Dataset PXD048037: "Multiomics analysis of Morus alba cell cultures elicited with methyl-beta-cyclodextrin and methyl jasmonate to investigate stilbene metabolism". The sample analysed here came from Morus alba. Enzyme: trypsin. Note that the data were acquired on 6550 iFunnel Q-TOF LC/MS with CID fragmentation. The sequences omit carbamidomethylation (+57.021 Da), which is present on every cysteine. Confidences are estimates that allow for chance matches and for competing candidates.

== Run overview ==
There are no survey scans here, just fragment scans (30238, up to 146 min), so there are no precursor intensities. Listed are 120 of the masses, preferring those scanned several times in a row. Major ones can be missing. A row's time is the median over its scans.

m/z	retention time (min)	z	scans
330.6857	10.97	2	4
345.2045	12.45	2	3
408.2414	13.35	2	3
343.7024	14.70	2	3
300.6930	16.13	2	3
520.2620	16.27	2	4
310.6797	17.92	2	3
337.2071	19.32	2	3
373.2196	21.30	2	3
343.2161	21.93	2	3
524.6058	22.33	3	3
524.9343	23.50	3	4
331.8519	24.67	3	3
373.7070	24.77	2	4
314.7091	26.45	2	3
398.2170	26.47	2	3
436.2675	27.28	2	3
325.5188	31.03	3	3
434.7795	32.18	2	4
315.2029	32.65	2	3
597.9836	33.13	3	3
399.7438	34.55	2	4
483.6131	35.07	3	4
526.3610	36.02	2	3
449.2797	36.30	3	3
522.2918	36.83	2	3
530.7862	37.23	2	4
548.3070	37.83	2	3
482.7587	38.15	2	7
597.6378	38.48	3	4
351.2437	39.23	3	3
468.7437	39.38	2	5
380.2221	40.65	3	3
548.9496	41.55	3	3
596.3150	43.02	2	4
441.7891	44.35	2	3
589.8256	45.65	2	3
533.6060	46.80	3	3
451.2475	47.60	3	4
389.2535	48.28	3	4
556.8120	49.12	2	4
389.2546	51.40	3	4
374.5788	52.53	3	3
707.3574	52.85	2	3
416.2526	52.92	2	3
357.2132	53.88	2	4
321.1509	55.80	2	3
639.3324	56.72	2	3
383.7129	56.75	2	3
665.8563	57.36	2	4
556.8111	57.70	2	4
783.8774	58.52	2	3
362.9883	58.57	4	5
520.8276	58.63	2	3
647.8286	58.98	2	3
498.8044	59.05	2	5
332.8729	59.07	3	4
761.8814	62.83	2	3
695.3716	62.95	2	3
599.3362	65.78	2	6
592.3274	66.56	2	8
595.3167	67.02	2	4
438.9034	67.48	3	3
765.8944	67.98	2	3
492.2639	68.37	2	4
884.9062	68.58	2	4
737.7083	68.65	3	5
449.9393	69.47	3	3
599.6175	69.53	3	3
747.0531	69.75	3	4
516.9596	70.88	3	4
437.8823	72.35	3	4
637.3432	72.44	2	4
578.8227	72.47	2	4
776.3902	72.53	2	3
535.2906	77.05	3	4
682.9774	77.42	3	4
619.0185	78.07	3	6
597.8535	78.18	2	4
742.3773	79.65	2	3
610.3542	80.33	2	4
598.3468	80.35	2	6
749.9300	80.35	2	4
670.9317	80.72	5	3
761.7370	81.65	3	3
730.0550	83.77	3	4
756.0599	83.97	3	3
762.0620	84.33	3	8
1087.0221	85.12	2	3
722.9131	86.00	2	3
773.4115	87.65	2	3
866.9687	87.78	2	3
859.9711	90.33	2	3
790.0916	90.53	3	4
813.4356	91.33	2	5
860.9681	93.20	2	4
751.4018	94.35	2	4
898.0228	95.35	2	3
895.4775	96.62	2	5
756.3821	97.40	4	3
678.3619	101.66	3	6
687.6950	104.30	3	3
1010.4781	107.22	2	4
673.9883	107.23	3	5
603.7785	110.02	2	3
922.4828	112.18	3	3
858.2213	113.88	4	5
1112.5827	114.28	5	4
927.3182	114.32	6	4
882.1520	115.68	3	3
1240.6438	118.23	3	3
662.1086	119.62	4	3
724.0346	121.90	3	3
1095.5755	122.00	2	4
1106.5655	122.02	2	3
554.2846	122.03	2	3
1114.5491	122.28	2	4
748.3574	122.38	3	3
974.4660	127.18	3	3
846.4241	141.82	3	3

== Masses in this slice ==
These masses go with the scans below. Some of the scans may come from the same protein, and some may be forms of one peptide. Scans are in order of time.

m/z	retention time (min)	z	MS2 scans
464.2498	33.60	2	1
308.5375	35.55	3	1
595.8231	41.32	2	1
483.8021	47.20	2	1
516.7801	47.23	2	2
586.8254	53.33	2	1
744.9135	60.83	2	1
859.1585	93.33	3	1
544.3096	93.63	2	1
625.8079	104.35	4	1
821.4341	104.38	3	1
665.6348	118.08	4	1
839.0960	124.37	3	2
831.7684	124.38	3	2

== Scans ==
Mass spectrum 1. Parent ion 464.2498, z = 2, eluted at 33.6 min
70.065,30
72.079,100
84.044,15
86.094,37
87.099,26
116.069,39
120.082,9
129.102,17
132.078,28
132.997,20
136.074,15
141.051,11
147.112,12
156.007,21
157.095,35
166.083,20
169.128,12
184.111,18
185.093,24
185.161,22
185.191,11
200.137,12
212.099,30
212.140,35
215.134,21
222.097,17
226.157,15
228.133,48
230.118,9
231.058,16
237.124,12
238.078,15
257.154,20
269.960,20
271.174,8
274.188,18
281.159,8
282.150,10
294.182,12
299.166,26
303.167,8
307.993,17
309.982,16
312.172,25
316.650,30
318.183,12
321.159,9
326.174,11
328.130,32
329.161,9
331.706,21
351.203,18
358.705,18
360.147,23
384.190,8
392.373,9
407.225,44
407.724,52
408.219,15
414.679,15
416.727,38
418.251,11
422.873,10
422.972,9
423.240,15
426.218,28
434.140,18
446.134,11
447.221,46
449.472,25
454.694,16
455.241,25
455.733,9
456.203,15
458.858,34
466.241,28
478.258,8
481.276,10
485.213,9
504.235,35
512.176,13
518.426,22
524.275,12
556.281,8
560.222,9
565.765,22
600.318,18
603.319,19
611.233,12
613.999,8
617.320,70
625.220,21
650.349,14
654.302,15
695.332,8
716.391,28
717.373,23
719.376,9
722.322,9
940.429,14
Candidate peptides:
  NPVLDDVR	0.60
From: Dirigent protein (L484_008609, W9SIH4, Morus notabilis), if the peptide is right
Interpreted peaks:
72.08 → imm(V)
617.32 → y5
407.23 → y7++
86.09 → imm(L/I)
504.24 → y4
212.10 → b2
70.07 → imm(P)
716.39 → y6
455.24 → parent-H2O++
274.19 → y2
184.11 → a2
358.71 → y6++
654.30 → b6
455.73 → parent-NH3++

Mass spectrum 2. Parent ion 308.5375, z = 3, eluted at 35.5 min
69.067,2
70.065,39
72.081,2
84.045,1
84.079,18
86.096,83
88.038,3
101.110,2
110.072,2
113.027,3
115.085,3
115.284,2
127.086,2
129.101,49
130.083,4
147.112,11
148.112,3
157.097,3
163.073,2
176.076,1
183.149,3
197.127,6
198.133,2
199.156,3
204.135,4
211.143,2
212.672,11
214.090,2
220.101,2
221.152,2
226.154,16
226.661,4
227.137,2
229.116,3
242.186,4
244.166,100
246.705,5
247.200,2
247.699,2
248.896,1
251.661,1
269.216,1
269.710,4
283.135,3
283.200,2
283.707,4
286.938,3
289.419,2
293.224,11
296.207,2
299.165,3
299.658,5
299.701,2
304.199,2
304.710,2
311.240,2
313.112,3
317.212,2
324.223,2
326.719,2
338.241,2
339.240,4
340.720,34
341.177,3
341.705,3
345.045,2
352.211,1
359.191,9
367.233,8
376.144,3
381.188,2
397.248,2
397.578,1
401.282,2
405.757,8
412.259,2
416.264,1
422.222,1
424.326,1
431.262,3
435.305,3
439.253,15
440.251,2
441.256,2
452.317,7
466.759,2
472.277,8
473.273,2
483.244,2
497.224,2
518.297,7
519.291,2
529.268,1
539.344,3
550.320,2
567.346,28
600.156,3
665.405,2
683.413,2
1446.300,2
Candidate peptides:
  IKPLIDPK	0.99
From: Quinone oxidoreductase-like protein (L484_020497, W9S0M4, Morus notabilis)
Interpreted peaks:
244.17 → y2
86.10 → imm(L/I)
129.10 → y1-H2O
70.07 → imm(P)
340.72 → b6++
567.35 → y5-H2O
84.08 → imm(K-NH3)
226.15 → y2-H2O
439.25 → int(PLID)
147.11 → y1
359.19 → y3
472.28 → y4
405.76 → y7++
452.32 → b4
226.66 → b4++
242.19 → b2
339.24 → b3
88.04 → imm(D)
341.18 → y3-H2O
435.31 → b4-NH3
183.15 → int(PL-CO)
341.71 → y6++
229.12 → int(ID)
211.14 → int(PL)
311.24 → a3
397.25 → y7-NH3++
227.14 → y2-NH3
424.33 → a4

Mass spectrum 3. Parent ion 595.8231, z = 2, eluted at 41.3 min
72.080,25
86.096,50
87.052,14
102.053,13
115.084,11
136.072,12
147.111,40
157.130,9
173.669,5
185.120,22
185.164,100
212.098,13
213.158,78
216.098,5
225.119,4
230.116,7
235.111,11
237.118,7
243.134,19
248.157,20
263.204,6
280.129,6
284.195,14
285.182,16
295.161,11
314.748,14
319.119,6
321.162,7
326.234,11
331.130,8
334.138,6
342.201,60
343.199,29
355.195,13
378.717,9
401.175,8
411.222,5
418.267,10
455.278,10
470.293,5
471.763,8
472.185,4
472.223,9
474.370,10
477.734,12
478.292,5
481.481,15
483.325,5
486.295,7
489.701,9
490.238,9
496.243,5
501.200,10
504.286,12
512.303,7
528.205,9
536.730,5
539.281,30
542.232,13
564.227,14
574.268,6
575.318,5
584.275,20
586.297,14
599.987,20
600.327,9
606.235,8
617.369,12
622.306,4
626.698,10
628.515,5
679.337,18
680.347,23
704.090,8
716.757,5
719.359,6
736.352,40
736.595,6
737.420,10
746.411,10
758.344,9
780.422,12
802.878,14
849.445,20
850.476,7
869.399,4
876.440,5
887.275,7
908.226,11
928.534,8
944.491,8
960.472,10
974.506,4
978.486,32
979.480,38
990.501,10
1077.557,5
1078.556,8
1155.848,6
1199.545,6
Candidate peptides:
  IVELGGPNYTK	0.99
From: Pre-mRNA-splicing factor ISY1-like protein (L484_022747, W9SMM7, Morus notabilis)
Interpreted peaks:
185.16 → a2
213.16 → b2
342.20 → b3
86.10 → imm(L/I)
736.35 → y7
147.11 → y1
978.49 → y9
539.28 → y10++
72.08 → imm(V)
248.16 → y2
849.45 → y8
243.13 → int(EL)
679.34 → y6
102.05 → imm(E)
780.42 → b8
455.28 → b4
960.47 → y9-H2O
512.30 → b5
411.22 → y3
1077.56 → y10

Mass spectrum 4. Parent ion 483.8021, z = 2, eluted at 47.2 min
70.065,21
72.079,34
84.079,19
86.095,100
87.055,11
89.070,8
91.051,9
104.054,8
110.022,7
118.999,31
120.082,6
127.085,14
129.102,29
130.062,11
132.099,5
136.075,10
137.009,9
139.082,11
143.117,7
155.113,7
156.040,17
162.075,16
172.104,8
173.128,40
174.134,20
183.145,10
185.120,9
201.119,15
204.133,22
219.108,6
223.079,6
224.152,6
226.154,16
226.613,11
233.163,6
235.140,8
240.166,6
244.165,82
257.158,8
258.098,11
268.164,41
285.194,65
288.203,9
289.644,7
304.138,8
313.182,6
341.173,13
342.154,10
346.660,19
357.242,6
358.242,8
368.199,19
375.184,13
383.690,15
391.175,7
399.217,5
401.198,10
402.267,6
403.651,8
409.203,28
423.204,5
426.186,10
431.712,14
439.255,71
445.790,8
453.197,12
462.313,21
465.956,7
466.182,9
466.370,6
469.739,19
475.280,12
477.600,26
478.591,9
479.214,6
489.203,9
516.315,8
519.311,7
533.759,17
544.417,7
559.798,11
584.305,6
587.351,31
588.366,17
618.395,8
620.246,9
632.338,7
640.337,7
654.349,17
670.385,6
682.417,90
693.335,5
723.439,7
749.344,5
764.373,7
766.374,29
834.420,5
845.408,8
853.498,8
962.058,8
Candidate peptides: no confident match

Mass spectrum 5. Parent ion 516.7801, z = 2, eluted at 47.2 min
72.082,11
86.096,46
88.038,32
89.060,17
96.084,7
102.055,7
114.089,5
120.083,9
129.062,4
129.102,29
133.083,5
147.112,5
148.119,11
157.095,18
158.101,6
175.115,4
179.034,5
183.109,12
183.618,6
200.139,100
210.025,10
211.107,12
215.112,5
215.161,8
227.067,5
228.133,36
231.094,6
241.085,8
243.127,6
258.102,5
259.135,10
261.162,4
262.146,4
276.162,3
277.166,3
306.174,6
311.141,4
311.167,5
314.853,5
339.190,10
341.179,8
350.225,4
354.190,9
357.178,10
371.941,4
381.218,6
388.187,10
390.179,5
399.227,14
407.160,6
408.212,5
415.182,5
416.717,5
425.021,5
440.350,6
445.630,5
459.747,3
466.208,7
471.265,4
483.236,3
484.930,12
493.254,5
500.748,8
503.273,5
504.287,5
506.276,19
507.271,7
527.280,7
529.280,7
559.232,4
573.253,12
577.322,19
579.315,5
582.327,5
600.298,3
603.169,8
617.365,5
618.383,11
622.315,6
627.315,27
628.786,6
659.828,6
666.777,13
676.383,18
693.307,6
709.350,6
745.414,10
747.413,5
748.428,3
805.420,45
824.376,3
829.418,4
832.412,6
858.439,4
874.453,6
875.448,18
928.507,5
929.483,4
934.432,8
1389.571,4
Candidate peptides:
  NIEVAVMTR	0.99
From: Proteasome subunit alpha type (L484_026660, W9SKJ6, Morus notabilis)
Interpreted peaks:
200.14 → a2
86.10 → imm(L/I)
805.42 → y7
228.13 → b2
506.28 → y4
577.32 → y5
676.38 → y6
399.23 → int(EVAV)
211.11 → b2-NH3
72.08 → imm(V)
357.18 → b3
527.28 → b5
102.06 → imm(E)
390.18 → y3-NH3
858.44 → b8
276.16 → y2

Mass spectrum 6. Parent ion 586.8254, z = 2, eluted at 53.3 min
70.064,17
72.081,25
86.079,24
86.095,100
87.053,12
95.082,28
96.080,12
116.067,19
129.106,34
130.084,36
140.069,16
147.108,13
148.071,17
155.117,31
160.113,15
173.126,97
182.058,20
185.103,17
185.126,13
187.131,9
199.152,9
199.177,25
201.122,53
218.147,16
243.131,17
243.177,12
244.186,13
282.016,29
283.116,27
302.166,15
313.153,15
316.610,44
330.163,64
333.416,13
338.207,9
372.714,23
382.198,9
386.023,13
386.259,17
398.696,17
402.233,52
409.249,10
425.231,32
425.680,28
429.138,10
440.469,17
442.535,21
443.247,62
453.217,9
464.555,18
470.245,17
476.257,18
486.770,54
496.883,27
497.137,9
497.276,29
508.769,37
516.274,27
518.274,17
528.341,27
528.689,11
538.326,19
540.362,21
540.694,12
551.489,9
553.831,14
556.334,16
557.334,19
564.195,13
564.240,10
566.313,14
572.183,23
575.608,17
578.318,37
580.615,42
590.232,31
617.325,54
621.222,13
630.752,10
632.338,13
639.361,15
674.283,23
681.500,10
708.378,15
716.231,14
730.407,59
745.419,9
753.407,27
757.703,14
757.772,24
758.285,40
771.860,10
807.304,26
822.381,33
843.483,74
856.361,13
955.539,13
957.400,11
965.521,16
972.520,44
Candidate peptides:
  SLELLTNPSAK	0.90
From: Vacuolar protein sorting-associated protein VTA1-like protein (L484_012446, W9R0Y5, Morus notabilis)
Interpreted peaks:
86.10 → imm(L/I)
173.13 → a2
843.48 → y8
330.16 → b3
443.25 → b4
730.41 → y7
486.77 → y9++
617.33 → y6
201.12 → b2
402.23 → y4
972.52 → y9
578.32 → parent-NH3++
130.08 → y1-NH3
425.23 → b4-H2O
753.41 → b7-H2O
516.27 → y5
538.33 → b5-H2O
70.06 → imm(P)
218.15 → y2
556.33 → b5
639.36 → b6-H2O
302.17 → a3

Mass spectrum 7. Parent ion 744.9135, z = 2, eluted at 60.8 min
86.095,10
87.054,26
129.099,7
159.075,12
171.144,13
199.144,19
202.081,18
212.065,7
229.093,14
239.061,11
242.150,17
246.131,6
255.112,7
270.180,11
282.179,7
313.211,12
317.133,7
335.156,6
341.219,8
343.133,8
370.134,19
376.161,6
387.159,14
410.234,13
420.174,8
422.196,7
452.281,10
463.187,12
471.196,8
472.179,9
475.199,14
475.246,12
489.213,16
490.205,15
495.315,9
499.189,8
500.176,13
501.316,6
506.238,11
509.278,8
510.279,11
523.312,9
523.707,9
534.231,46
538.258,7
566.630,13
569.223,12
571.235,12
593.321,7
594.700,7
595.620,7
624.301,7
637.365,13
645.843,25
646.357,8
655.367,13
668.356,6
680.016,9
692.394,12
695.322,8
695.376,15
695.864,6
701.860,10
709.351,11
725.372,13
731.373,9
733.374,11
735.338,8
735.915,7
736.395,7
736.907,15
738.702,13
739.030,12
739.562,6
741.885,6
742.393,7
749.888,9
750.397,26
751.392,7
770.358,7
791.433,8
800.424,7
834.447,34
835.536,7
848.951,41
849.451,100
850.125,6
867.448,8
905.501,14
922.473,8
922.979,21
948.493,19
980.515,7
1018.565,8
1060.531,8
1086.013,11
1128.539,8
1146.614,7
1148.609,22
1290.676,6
Candidate peptides:
  VVAASLNPIDYK(carb)R	0.70
From: Quinone oxidoreductase-like protein (L484_020497, W9S0M4, Morus notabilis), if the peptide is right
Interpreted peaks:
834.45 → y6
645.84 → y11++
1148.61 → y9
199.14 → b2
948.49 → y7
695.38 → y12++
637.37 → b7-H2O
655.37 → b7
410.23 → b5-H2O
270.18 → b3
86.10 → imm(L/I)
341.22 → b4
509.28 → y3
735.92 → parent-H2O++
736.40 → parent-NH3++
624.30 → y4
1290.68 → y11

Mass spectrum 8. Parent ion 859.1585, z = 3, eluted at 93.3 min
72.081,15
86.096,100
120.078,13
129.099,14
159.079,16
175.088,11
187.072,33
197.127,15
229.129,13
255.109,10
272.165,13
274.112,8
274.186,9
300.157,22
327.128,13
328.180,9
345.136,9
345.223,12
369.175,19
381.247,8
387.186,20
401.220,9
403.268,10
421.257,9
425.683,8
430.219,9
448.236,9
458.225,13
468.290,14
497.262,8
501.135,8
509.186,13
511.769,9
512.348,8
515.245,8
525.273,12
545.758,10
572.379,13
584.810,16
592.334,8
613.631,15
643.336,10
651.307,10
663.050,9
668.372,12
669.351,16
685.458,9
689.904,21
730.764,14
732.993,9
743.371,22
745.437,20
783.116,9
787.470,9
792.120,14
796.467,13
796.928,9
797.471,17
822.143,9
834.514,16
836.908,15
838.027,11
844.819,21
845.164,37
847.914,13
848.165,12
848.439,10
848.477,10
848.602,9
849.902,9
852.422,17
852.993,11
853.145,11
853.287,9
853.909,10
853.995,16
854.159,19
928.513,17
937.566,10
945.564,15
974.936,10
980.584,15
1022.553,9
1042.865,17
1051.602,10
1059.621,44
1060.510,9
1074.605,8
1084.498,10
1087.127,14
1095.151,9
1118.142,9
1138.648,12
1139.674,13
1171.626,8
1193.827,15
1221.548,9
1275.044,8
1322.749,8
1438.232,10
Candidate peptides:
  GELSAGK(carb)SVLVLGGAGGVGTHIIQLAK	0.40
From: Quinone oxidoreductase-like protein (L484_020497, W9S0M4, Morus notabilis), if the peptide is right
Interpreted peaks:
86.10 → imm(L/I)
1059.62 → y22++
187.07 → b2
300.16 → b3
689.90 → y15++
387.19 → b4
369.18 → b4-H2O
159.08 → a2
980.58 → y9
72.08 → imm(V)
945.56 → y20++
272.17 → a3
458.23 → b5
572.38 → y5
1138.65 → y24++
853.15 → parent-H2O+++
685.46 → y6
1095.15 → y23++
787.47 → y17-NH3++
515.25 → b6

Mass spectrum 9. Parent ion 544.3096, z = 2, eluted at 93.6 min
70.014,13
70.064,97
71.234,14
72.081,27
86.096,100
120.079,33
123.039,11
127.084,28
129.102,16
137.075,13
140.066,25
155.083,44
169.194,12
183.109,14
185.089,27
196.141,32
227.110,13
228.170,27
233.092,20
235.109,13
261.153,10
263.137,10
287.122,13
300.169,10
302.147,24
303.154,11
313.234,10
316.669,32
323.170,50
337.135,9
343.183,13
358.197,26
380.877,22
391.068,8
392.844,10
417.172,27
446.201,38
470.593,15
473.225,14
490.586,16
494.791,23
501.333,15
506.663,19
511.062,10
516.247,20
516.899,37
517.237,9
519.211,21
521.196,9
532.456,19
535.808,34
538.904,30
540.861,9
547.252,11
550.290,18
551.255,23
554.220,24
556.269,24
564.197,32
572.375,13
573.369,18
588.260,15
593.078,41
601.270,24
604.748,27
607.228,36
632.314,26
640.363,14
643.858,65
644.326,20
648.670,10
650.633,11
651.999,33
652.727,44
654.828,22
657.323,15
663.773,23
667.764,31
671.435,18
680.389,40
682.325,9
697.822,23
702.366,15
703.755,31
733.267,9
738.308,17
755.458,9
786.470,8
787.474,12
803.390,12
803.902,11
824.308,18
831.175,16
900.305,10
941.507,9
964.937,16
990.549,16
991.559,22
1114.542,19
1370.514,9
Candidate peptides:
  PGFDVAGVVVK	0.85
From: Quinone oxidoreductase-like protein (L484_020497, W9S0M4, Morus notabilis)
Interpreted peaks:
70.06 → imm(P)
155.08 → b2
535.81 → parent-NH3++
120.08 → imm(F)
127.08 → a2
417.17 → b4
72.08 → imm(V)
228.17 → y2-H2O
302.15 → b3
516.25 → b5
671.44 → y7
129.10 → y1-H2O
990.55 → y10
501.33 → y5
572.38 → y6
941.51 → b10
786.47 → y8

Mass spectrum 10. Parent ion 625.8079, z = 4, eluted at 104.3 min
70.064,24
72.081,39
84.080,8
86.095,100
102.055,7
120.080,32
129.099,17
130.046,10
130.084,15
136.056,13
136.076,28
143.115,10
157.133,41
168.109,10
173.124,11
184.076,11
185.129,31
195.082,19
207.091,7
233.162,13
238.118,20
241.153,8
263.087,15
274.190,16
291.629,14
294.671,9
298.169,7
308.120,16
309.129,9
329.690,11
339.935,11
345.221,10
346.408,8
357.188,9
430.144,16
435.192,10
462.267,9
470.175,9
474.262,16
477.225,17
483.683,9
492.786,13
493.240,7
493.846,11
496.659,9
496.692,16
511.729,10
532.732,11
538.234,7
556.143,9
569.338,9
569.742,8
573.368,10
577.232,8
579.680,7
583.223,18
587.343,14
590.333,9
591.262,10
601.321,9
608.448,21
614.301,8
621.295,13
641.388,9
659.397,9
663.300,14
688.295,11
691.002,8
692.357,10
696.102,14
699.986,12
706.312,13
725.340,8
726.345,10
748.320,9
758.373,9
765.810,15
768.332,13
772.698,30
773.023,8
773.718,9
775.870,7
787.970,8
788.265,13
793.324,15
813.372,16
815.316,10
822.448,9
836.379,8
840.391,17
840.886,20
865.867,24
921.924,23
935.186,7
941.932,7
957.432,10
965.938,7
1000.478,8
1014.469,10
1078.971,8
Candidate peptides:
  AITVFSPDGHLFQVEYALEAVR with a calcium ion in place of two protons (+37.947 Da); the site is not settled	0.35
From: Proteasome subunit alpha type (L484_026660, W9SKJ6, Morus notabilis), if the peptide is right
Interpreted peaks:
86.10 → imm(L/I)
157.13 → a2
72.08 → imm(V)
120.08 → imm(F)
185.13 → b2
772.70 → y20+++
136.08 → imm(Y)
70.06 → imm(P)
921.92 → b16++
840.89 → b15++ isotope
840.39 → b15++
274.19 → y2
474.26 → y4
587.34 → y5
621.30 → parent-H2O++++
726.35 → b13++
345.22 → y3
957.43 → b17++
569.34 → y5-H2O
775.87 → b14++
102.06 → imm(E)

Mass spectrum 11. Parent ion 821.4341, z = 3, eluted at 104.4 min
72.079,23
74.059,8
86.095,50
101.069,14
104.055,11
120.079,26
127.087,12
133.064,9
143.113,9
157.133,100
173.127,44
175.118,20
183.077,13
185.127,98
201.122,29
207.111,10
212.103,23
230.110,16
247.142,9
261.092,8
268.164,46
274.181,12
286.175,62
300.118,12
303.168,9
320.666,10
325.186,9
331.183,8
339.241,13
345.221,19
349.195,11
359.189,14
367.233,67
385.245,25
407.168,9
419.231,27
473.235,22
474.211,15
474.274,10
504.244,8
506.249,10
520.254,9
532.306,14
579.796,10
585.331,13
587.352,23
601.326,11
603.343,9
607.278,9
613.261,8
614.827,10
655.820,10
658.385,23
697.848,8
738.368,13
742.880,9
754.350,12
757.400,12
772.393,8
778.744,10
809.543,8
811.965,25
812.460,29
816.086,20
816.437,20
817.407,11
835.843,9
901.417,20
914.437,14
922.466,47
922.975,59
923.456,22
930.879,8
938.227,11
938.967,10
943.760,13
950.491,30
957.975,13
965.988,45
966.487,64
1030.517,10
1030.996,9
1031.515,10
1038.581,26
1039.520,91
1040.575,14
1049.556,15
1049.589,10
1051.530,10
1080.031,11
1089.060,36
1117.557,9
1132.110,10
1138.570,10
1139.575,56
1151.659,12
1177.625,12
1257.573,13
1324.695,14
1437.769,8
Candidate peptides:
  AITVFSPDGHLFQVEYALEAVR	0.99
From: Proteasome subunit alpha type (L484_026660, W9SKJ6, Morus notabilis)
Interpreted peaks:
157.13 → a2
185.13 → b2
1039.52 → y18++
367.23 → b4-H2O
966.49 → y17++ isotope
286.18 → b3
922.98 → y16++ isotope
1139.58 → y20++
86.10 → imm(L/I)
922.47 → y16++
268.16 → b3-H2O
965.99 → y17++
173.13 → int(TV-CO)
1089.06 → y19++
950.49 → y8
201.12 → int(TV)
120.08 → imm(F)
385.25 → b4
587.35 → y5
72.08 → imm(V)
658.39 → y6
816.44 → y14++
175.12 → y1
345.22 → y3
1049.56 → y9
532.31 → b5
101.07 → imm(Q)
1324.70 → y11
300.12 → int(SPD)
1177.63 → y10
601.33 → b6-H2O
1080.03 → y19-H2O++
1030.52 → y18-H2O++
1138.57 → b11
474.27 → y4
1031.00 → y18-NH3++
407.17 → int(PDGH)
520.25 → int(PDGHL)
247.14 → int(VF)
1437.77 → y12
74.06 → imm(T)
504.24 → b10-H2O++

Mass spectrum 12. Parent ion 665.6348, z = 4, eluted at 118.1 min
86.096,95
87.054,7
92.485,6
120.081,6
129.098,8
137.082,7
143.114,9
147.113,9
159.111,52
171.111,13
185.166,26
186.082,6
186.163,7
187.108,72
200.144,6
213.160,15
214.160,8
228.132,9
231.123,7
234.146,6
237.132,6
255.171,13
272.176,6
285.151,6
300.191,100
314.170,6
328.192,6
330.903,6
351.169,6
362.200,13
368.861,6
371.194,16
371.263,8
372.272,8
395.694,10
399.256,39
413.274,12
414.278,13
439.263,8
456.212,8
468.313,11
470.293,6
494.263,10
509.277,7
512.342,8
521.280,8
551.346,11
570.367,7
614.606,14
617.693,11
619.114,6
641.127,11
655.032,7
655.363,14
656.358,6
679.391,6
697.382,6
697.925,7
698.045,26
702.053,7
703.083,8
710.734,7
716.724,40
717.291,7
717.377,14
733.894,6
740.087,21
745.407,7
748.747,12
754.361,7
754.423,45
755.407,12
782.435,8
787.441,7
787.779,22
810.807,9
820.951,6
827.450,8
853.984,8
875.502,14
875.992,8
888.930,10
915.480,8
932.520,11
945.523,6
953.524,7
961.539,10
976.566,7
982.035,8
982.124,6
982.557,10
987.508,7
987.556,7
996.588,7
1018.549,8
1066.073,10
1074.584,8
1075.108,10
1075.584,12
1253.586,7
Candidate peptides:
  SVLVLGGAGGVGTHIIQLAK(carb)HVFGASK	0.80
From: Quinone oxidoreductase-like protein (L484_020497, W9S0M4, Morus notabilis), if the peptide is right
Interpreted peaks:
300.19 → b3
86.10 → imm(L/I)
187.11 → b2
159.11 → a2
754.42 → y23+++
716.72 → y22+++
399.26 → b4
185.17 → int(VL-CO)
213.16 → int(VL)
875.50 → y16++
655.36 → y19+++ isotope
362.20 → y4
171.11 → int(LG)
551.35 → b6-H2O
468.31 → int(IIQL)
494.26 → y9++
1066.07 → y22-NH3++
147.11 → y1
228.13 → int(LGG)
371.26 → a4
982.04 → y19++
1074.58 → y22++
512.34 → b5
953.52 → y18++
509.28 → y5
655.03 → y19+++
987.56 → y9
745.41 → y7
787.44 → y24+++
237.13 → int(HV)
120.08 → imm(F)
234.15 → y2

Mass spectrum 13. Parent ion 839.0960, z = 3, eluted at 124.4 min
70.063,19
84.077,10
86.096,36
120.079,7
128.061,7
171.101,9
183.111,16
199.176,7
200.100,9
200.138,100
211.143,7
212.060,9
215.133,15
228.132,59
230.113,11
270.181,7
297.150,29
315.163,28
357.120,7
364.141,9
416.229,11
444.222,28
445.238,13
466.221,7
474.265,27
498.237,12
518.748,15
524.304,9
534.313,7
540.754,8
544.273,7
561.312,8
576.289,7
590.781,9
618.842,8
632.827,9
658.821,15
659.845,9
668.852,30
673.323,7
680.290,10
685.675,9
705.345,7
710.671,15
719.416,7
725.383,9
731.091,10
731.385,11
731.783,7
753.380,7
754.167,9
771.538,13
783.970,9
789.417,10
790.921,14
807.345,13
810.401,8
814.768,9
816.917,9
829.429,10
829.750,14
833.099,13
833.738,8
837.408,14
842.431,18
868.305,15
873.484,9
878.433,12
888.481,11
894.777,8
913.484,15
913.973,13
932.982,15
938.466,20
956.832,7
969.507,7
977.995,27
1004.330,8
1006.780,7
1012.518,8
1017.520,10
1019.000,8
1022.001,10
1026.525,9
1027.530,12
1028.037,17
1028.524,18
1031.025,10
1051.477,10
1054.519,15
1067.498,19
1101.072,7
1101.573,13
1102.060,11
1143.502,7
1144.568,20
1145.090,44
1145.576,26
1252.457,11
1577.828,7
Candidate peptides: no peptide assigned

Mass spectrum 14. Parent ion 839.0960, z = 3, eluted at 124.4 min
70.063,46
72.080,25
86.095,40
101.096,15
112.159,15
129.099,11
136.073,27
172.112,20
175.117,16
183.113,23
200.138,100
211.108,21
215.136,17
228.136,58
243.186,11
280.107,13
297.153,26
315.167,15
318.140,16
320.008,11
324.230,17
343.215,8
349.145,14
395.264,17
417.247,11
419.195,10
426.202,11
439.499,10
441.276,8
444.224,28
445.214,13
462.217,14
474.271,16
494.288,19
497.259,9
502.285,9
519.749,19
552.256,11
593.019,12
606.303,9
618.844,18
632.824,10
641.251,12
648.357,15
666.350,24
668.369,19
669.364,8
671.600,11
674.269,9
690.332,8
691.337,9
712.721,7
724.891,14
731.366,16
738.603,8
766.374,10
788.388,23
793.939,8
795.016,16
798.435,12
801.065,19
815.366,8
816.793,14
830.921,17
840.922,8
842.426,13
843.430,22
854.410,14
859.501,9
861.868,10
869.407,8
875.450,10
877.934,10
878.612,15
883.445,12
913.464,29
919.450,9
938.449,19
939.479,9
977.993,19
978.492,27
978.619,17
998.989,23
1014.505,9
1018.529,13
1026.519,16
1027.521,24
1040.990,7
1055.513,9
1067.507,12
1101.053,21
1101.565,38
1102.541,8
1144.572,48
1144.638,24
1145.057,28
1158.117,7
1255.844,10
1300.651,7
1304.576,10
Candidate peptides:
  NLSFVEAASLPLAIETAYEGLER with a sodium ion in place of a proton (+21.982 Da) (unlocalised)	0.90
From: Quinone oxidoreductase-like protein (L484_020497, W9S0M4, Morus notabilis)
Interpreted peaks:
200.14 → a2
228.14 → b2
1144.57 → y21++
70.06 → imm(P)
86.10 → imm(L/I)
913.46 → y17++
444.22 → b4-H2O
978.49 → y18++ isotope
136.07 → imm(Y)
297.15 → b3-H2O
72.08 → imm(V)
1027.52 → y19++
1101.05 → y20++
211.11 → b2-NH3
977.99 → y18++
938.45 → y8
395.26 → int(LPLA)
324.23 → int(LPL)
175.12 → y1
474.27 → y4
315.17 → b3
1018.53 → y19-H2O++
842.43 → y15++
445.21 → b4-NH3
417.25 → y3
766.37 → y6
877.93 → y16++
1014.51 → b10-H2O
919.45 → b9
690.33 → b6

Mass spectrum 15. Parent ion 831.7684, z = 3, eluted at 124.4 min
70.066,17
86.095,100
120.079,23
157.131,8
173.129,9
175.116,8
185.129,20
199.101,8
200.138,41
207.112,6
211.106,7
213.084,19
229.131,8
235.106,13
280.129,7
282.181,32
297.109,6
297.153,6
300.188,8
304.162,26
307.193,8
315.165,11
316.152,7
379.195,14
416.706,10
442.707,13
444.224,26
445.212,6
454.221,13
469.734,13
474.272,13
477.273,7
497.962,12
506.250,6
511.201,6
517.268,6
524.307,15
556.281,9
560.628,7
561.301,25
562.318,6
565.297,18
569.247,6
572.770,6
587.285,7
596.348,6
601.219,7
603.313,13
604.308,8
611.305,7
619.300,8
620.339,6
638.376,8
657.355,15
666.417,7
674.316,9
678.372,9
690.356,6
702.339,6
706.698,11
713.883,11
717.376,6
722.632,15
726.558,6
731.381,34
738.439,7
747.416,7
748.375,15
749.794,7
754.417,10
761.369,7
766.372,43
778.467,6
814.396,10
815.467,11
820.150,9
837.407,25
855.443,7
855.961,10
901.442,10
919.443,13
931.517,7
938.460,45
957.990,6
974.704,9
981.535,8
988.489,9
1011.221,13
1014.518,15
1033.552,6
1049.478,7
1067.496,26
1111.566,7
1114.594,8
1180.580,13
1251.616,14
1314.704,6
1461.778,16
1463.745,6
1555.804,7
Against scan 14, this peptide measures about 21.98 Da lighter. The peaks in common include scan 14's b3, b9, y1, y4, y6 and y8.
Candidate peptides:
  NLSFVEAASLPLAIETAYEGLER	0.99
From: Quinone oxidoreductase-like protein (L484_020497, W9S0M4, Morus notabilis)
Interpreted peaks:
86.10 → imm(L/I)
938.46 → y8
766.37 → y6
200.14 → a2
731.38 → y13++
282.18 → int(PLA)
444.22 → b4-H2O
1067.50 → y9
304.16 → y2
561.30 → b5
837.41 → y7
120.08 → imm(F)
185.13 → int(LA)
70.07 → imm(P)
1461.78 → y13
1014.52 → b10-H2O
748.38 → y6-H2O
524.31 → int(PLAIE)
1251.62 → y11
603.31 → y5
474.27 → y4
469.73 → y8++
1180.58 → y10
919.44 → b9
235.11 → int(SF)
315.17 → b3
814.40 → b8-H2O
901.44 → b9-H2O
175.12 → y1
1049.48 → y9-H2O
761.37 → b7
211.11 → b2-NH3
1111.57 → b11-H2O
957.99 → y18-H2O++
445.21 → b4-NH3
297.15 → b3-H2O
207.11 → int(SF-CO)
690.36 → b6

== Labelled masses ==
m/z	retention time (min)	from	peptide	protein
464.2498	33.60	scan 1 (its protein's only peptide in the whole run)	NPVLDDVR (uncertain)	Dirigent protein (W9SIH4), if the peptide is right (rests on one peptide)
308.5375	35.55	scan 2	IKPLIDPK	Quinone oxidoreductase-like protein (W9S0M4)
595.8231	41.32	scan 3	IVELGGPNYTK	Pre-mRNA-splicing factor ISY1-like protein (W9SMM7)
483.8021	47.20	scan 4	unknown	-
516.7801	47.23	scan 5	NIEVAVMTR	Proteasome subunit alpha type (W9SKJ6)
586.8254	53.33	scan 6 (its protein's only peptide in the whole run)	SLELLTNPSAK	Vacuolar protein sorting-associated protein VTA1-like protein (W9R0Y5) (rests on one peptide)
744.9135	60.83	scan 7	VVAASLNPIDYK(carb)R (uncertain)	Quinone oxidoreductase-like protein (W9S0M4), if the peptide is right
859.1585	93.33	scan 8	GELSAGK(carb)SVLVLGGAGGVGTHIIQLAK (only a guess)	Quinone oxidoreductase-like protein (W9S0M4), if the peptide is right
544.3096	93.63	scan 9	PGFDVAGVVVK	Quinone oxidoreductase-like protein (W9S0M4)
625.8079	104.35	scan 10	AITVFSPDGHLFQVEYALEAVR plus a calcium ion in place of two protons (+37.947 Da), site not determined (only a guess)	Proteasome subunit alpha type (W9SKJ6), if the peptide is right
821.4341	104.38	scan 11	AITVFSPDGHLFQVEYALEAVR	Proteasome subunit alpha type (W9SKJ6)
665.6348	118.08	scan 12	SVLVLGGAGGVGTHIIQLAK(carb)HVFGASK (uncertain)	Quinone oxidoreductase-like protein (W9S0M4), if the peptide is right
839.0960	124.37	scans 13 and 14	NLSFVEAASLPLAIETAYEGLER plus a sodium ion in place of a proton (+21.982 Da), site not determined	Quinone oxidoreductase-like protein (W9S0M4)
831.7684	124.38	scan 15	NLSFVEAASLPLAIETAYEGLER	Quinone oxidoreductase-like protein (W9S0M4)

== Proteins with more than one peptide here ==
- Scans 2, 9, 14 and 15: 3 peptides of Quinone oxidoreductase-like protein (L484_020497, W9S0M4, Morus notabilis). These scans cover residues 78-88, 137-159 and 286-293 of its 323 residues. Scans 7, 8 and 12 may belong here too.
- Scans 5 and 11: 2 peptides of Proteasome subunit alpha type (L484_026660, W9SKJ6, Morus notabilis). These scans cover residues 7-28 and 194-202 of its 239 residues. Scan 10 may belong here too.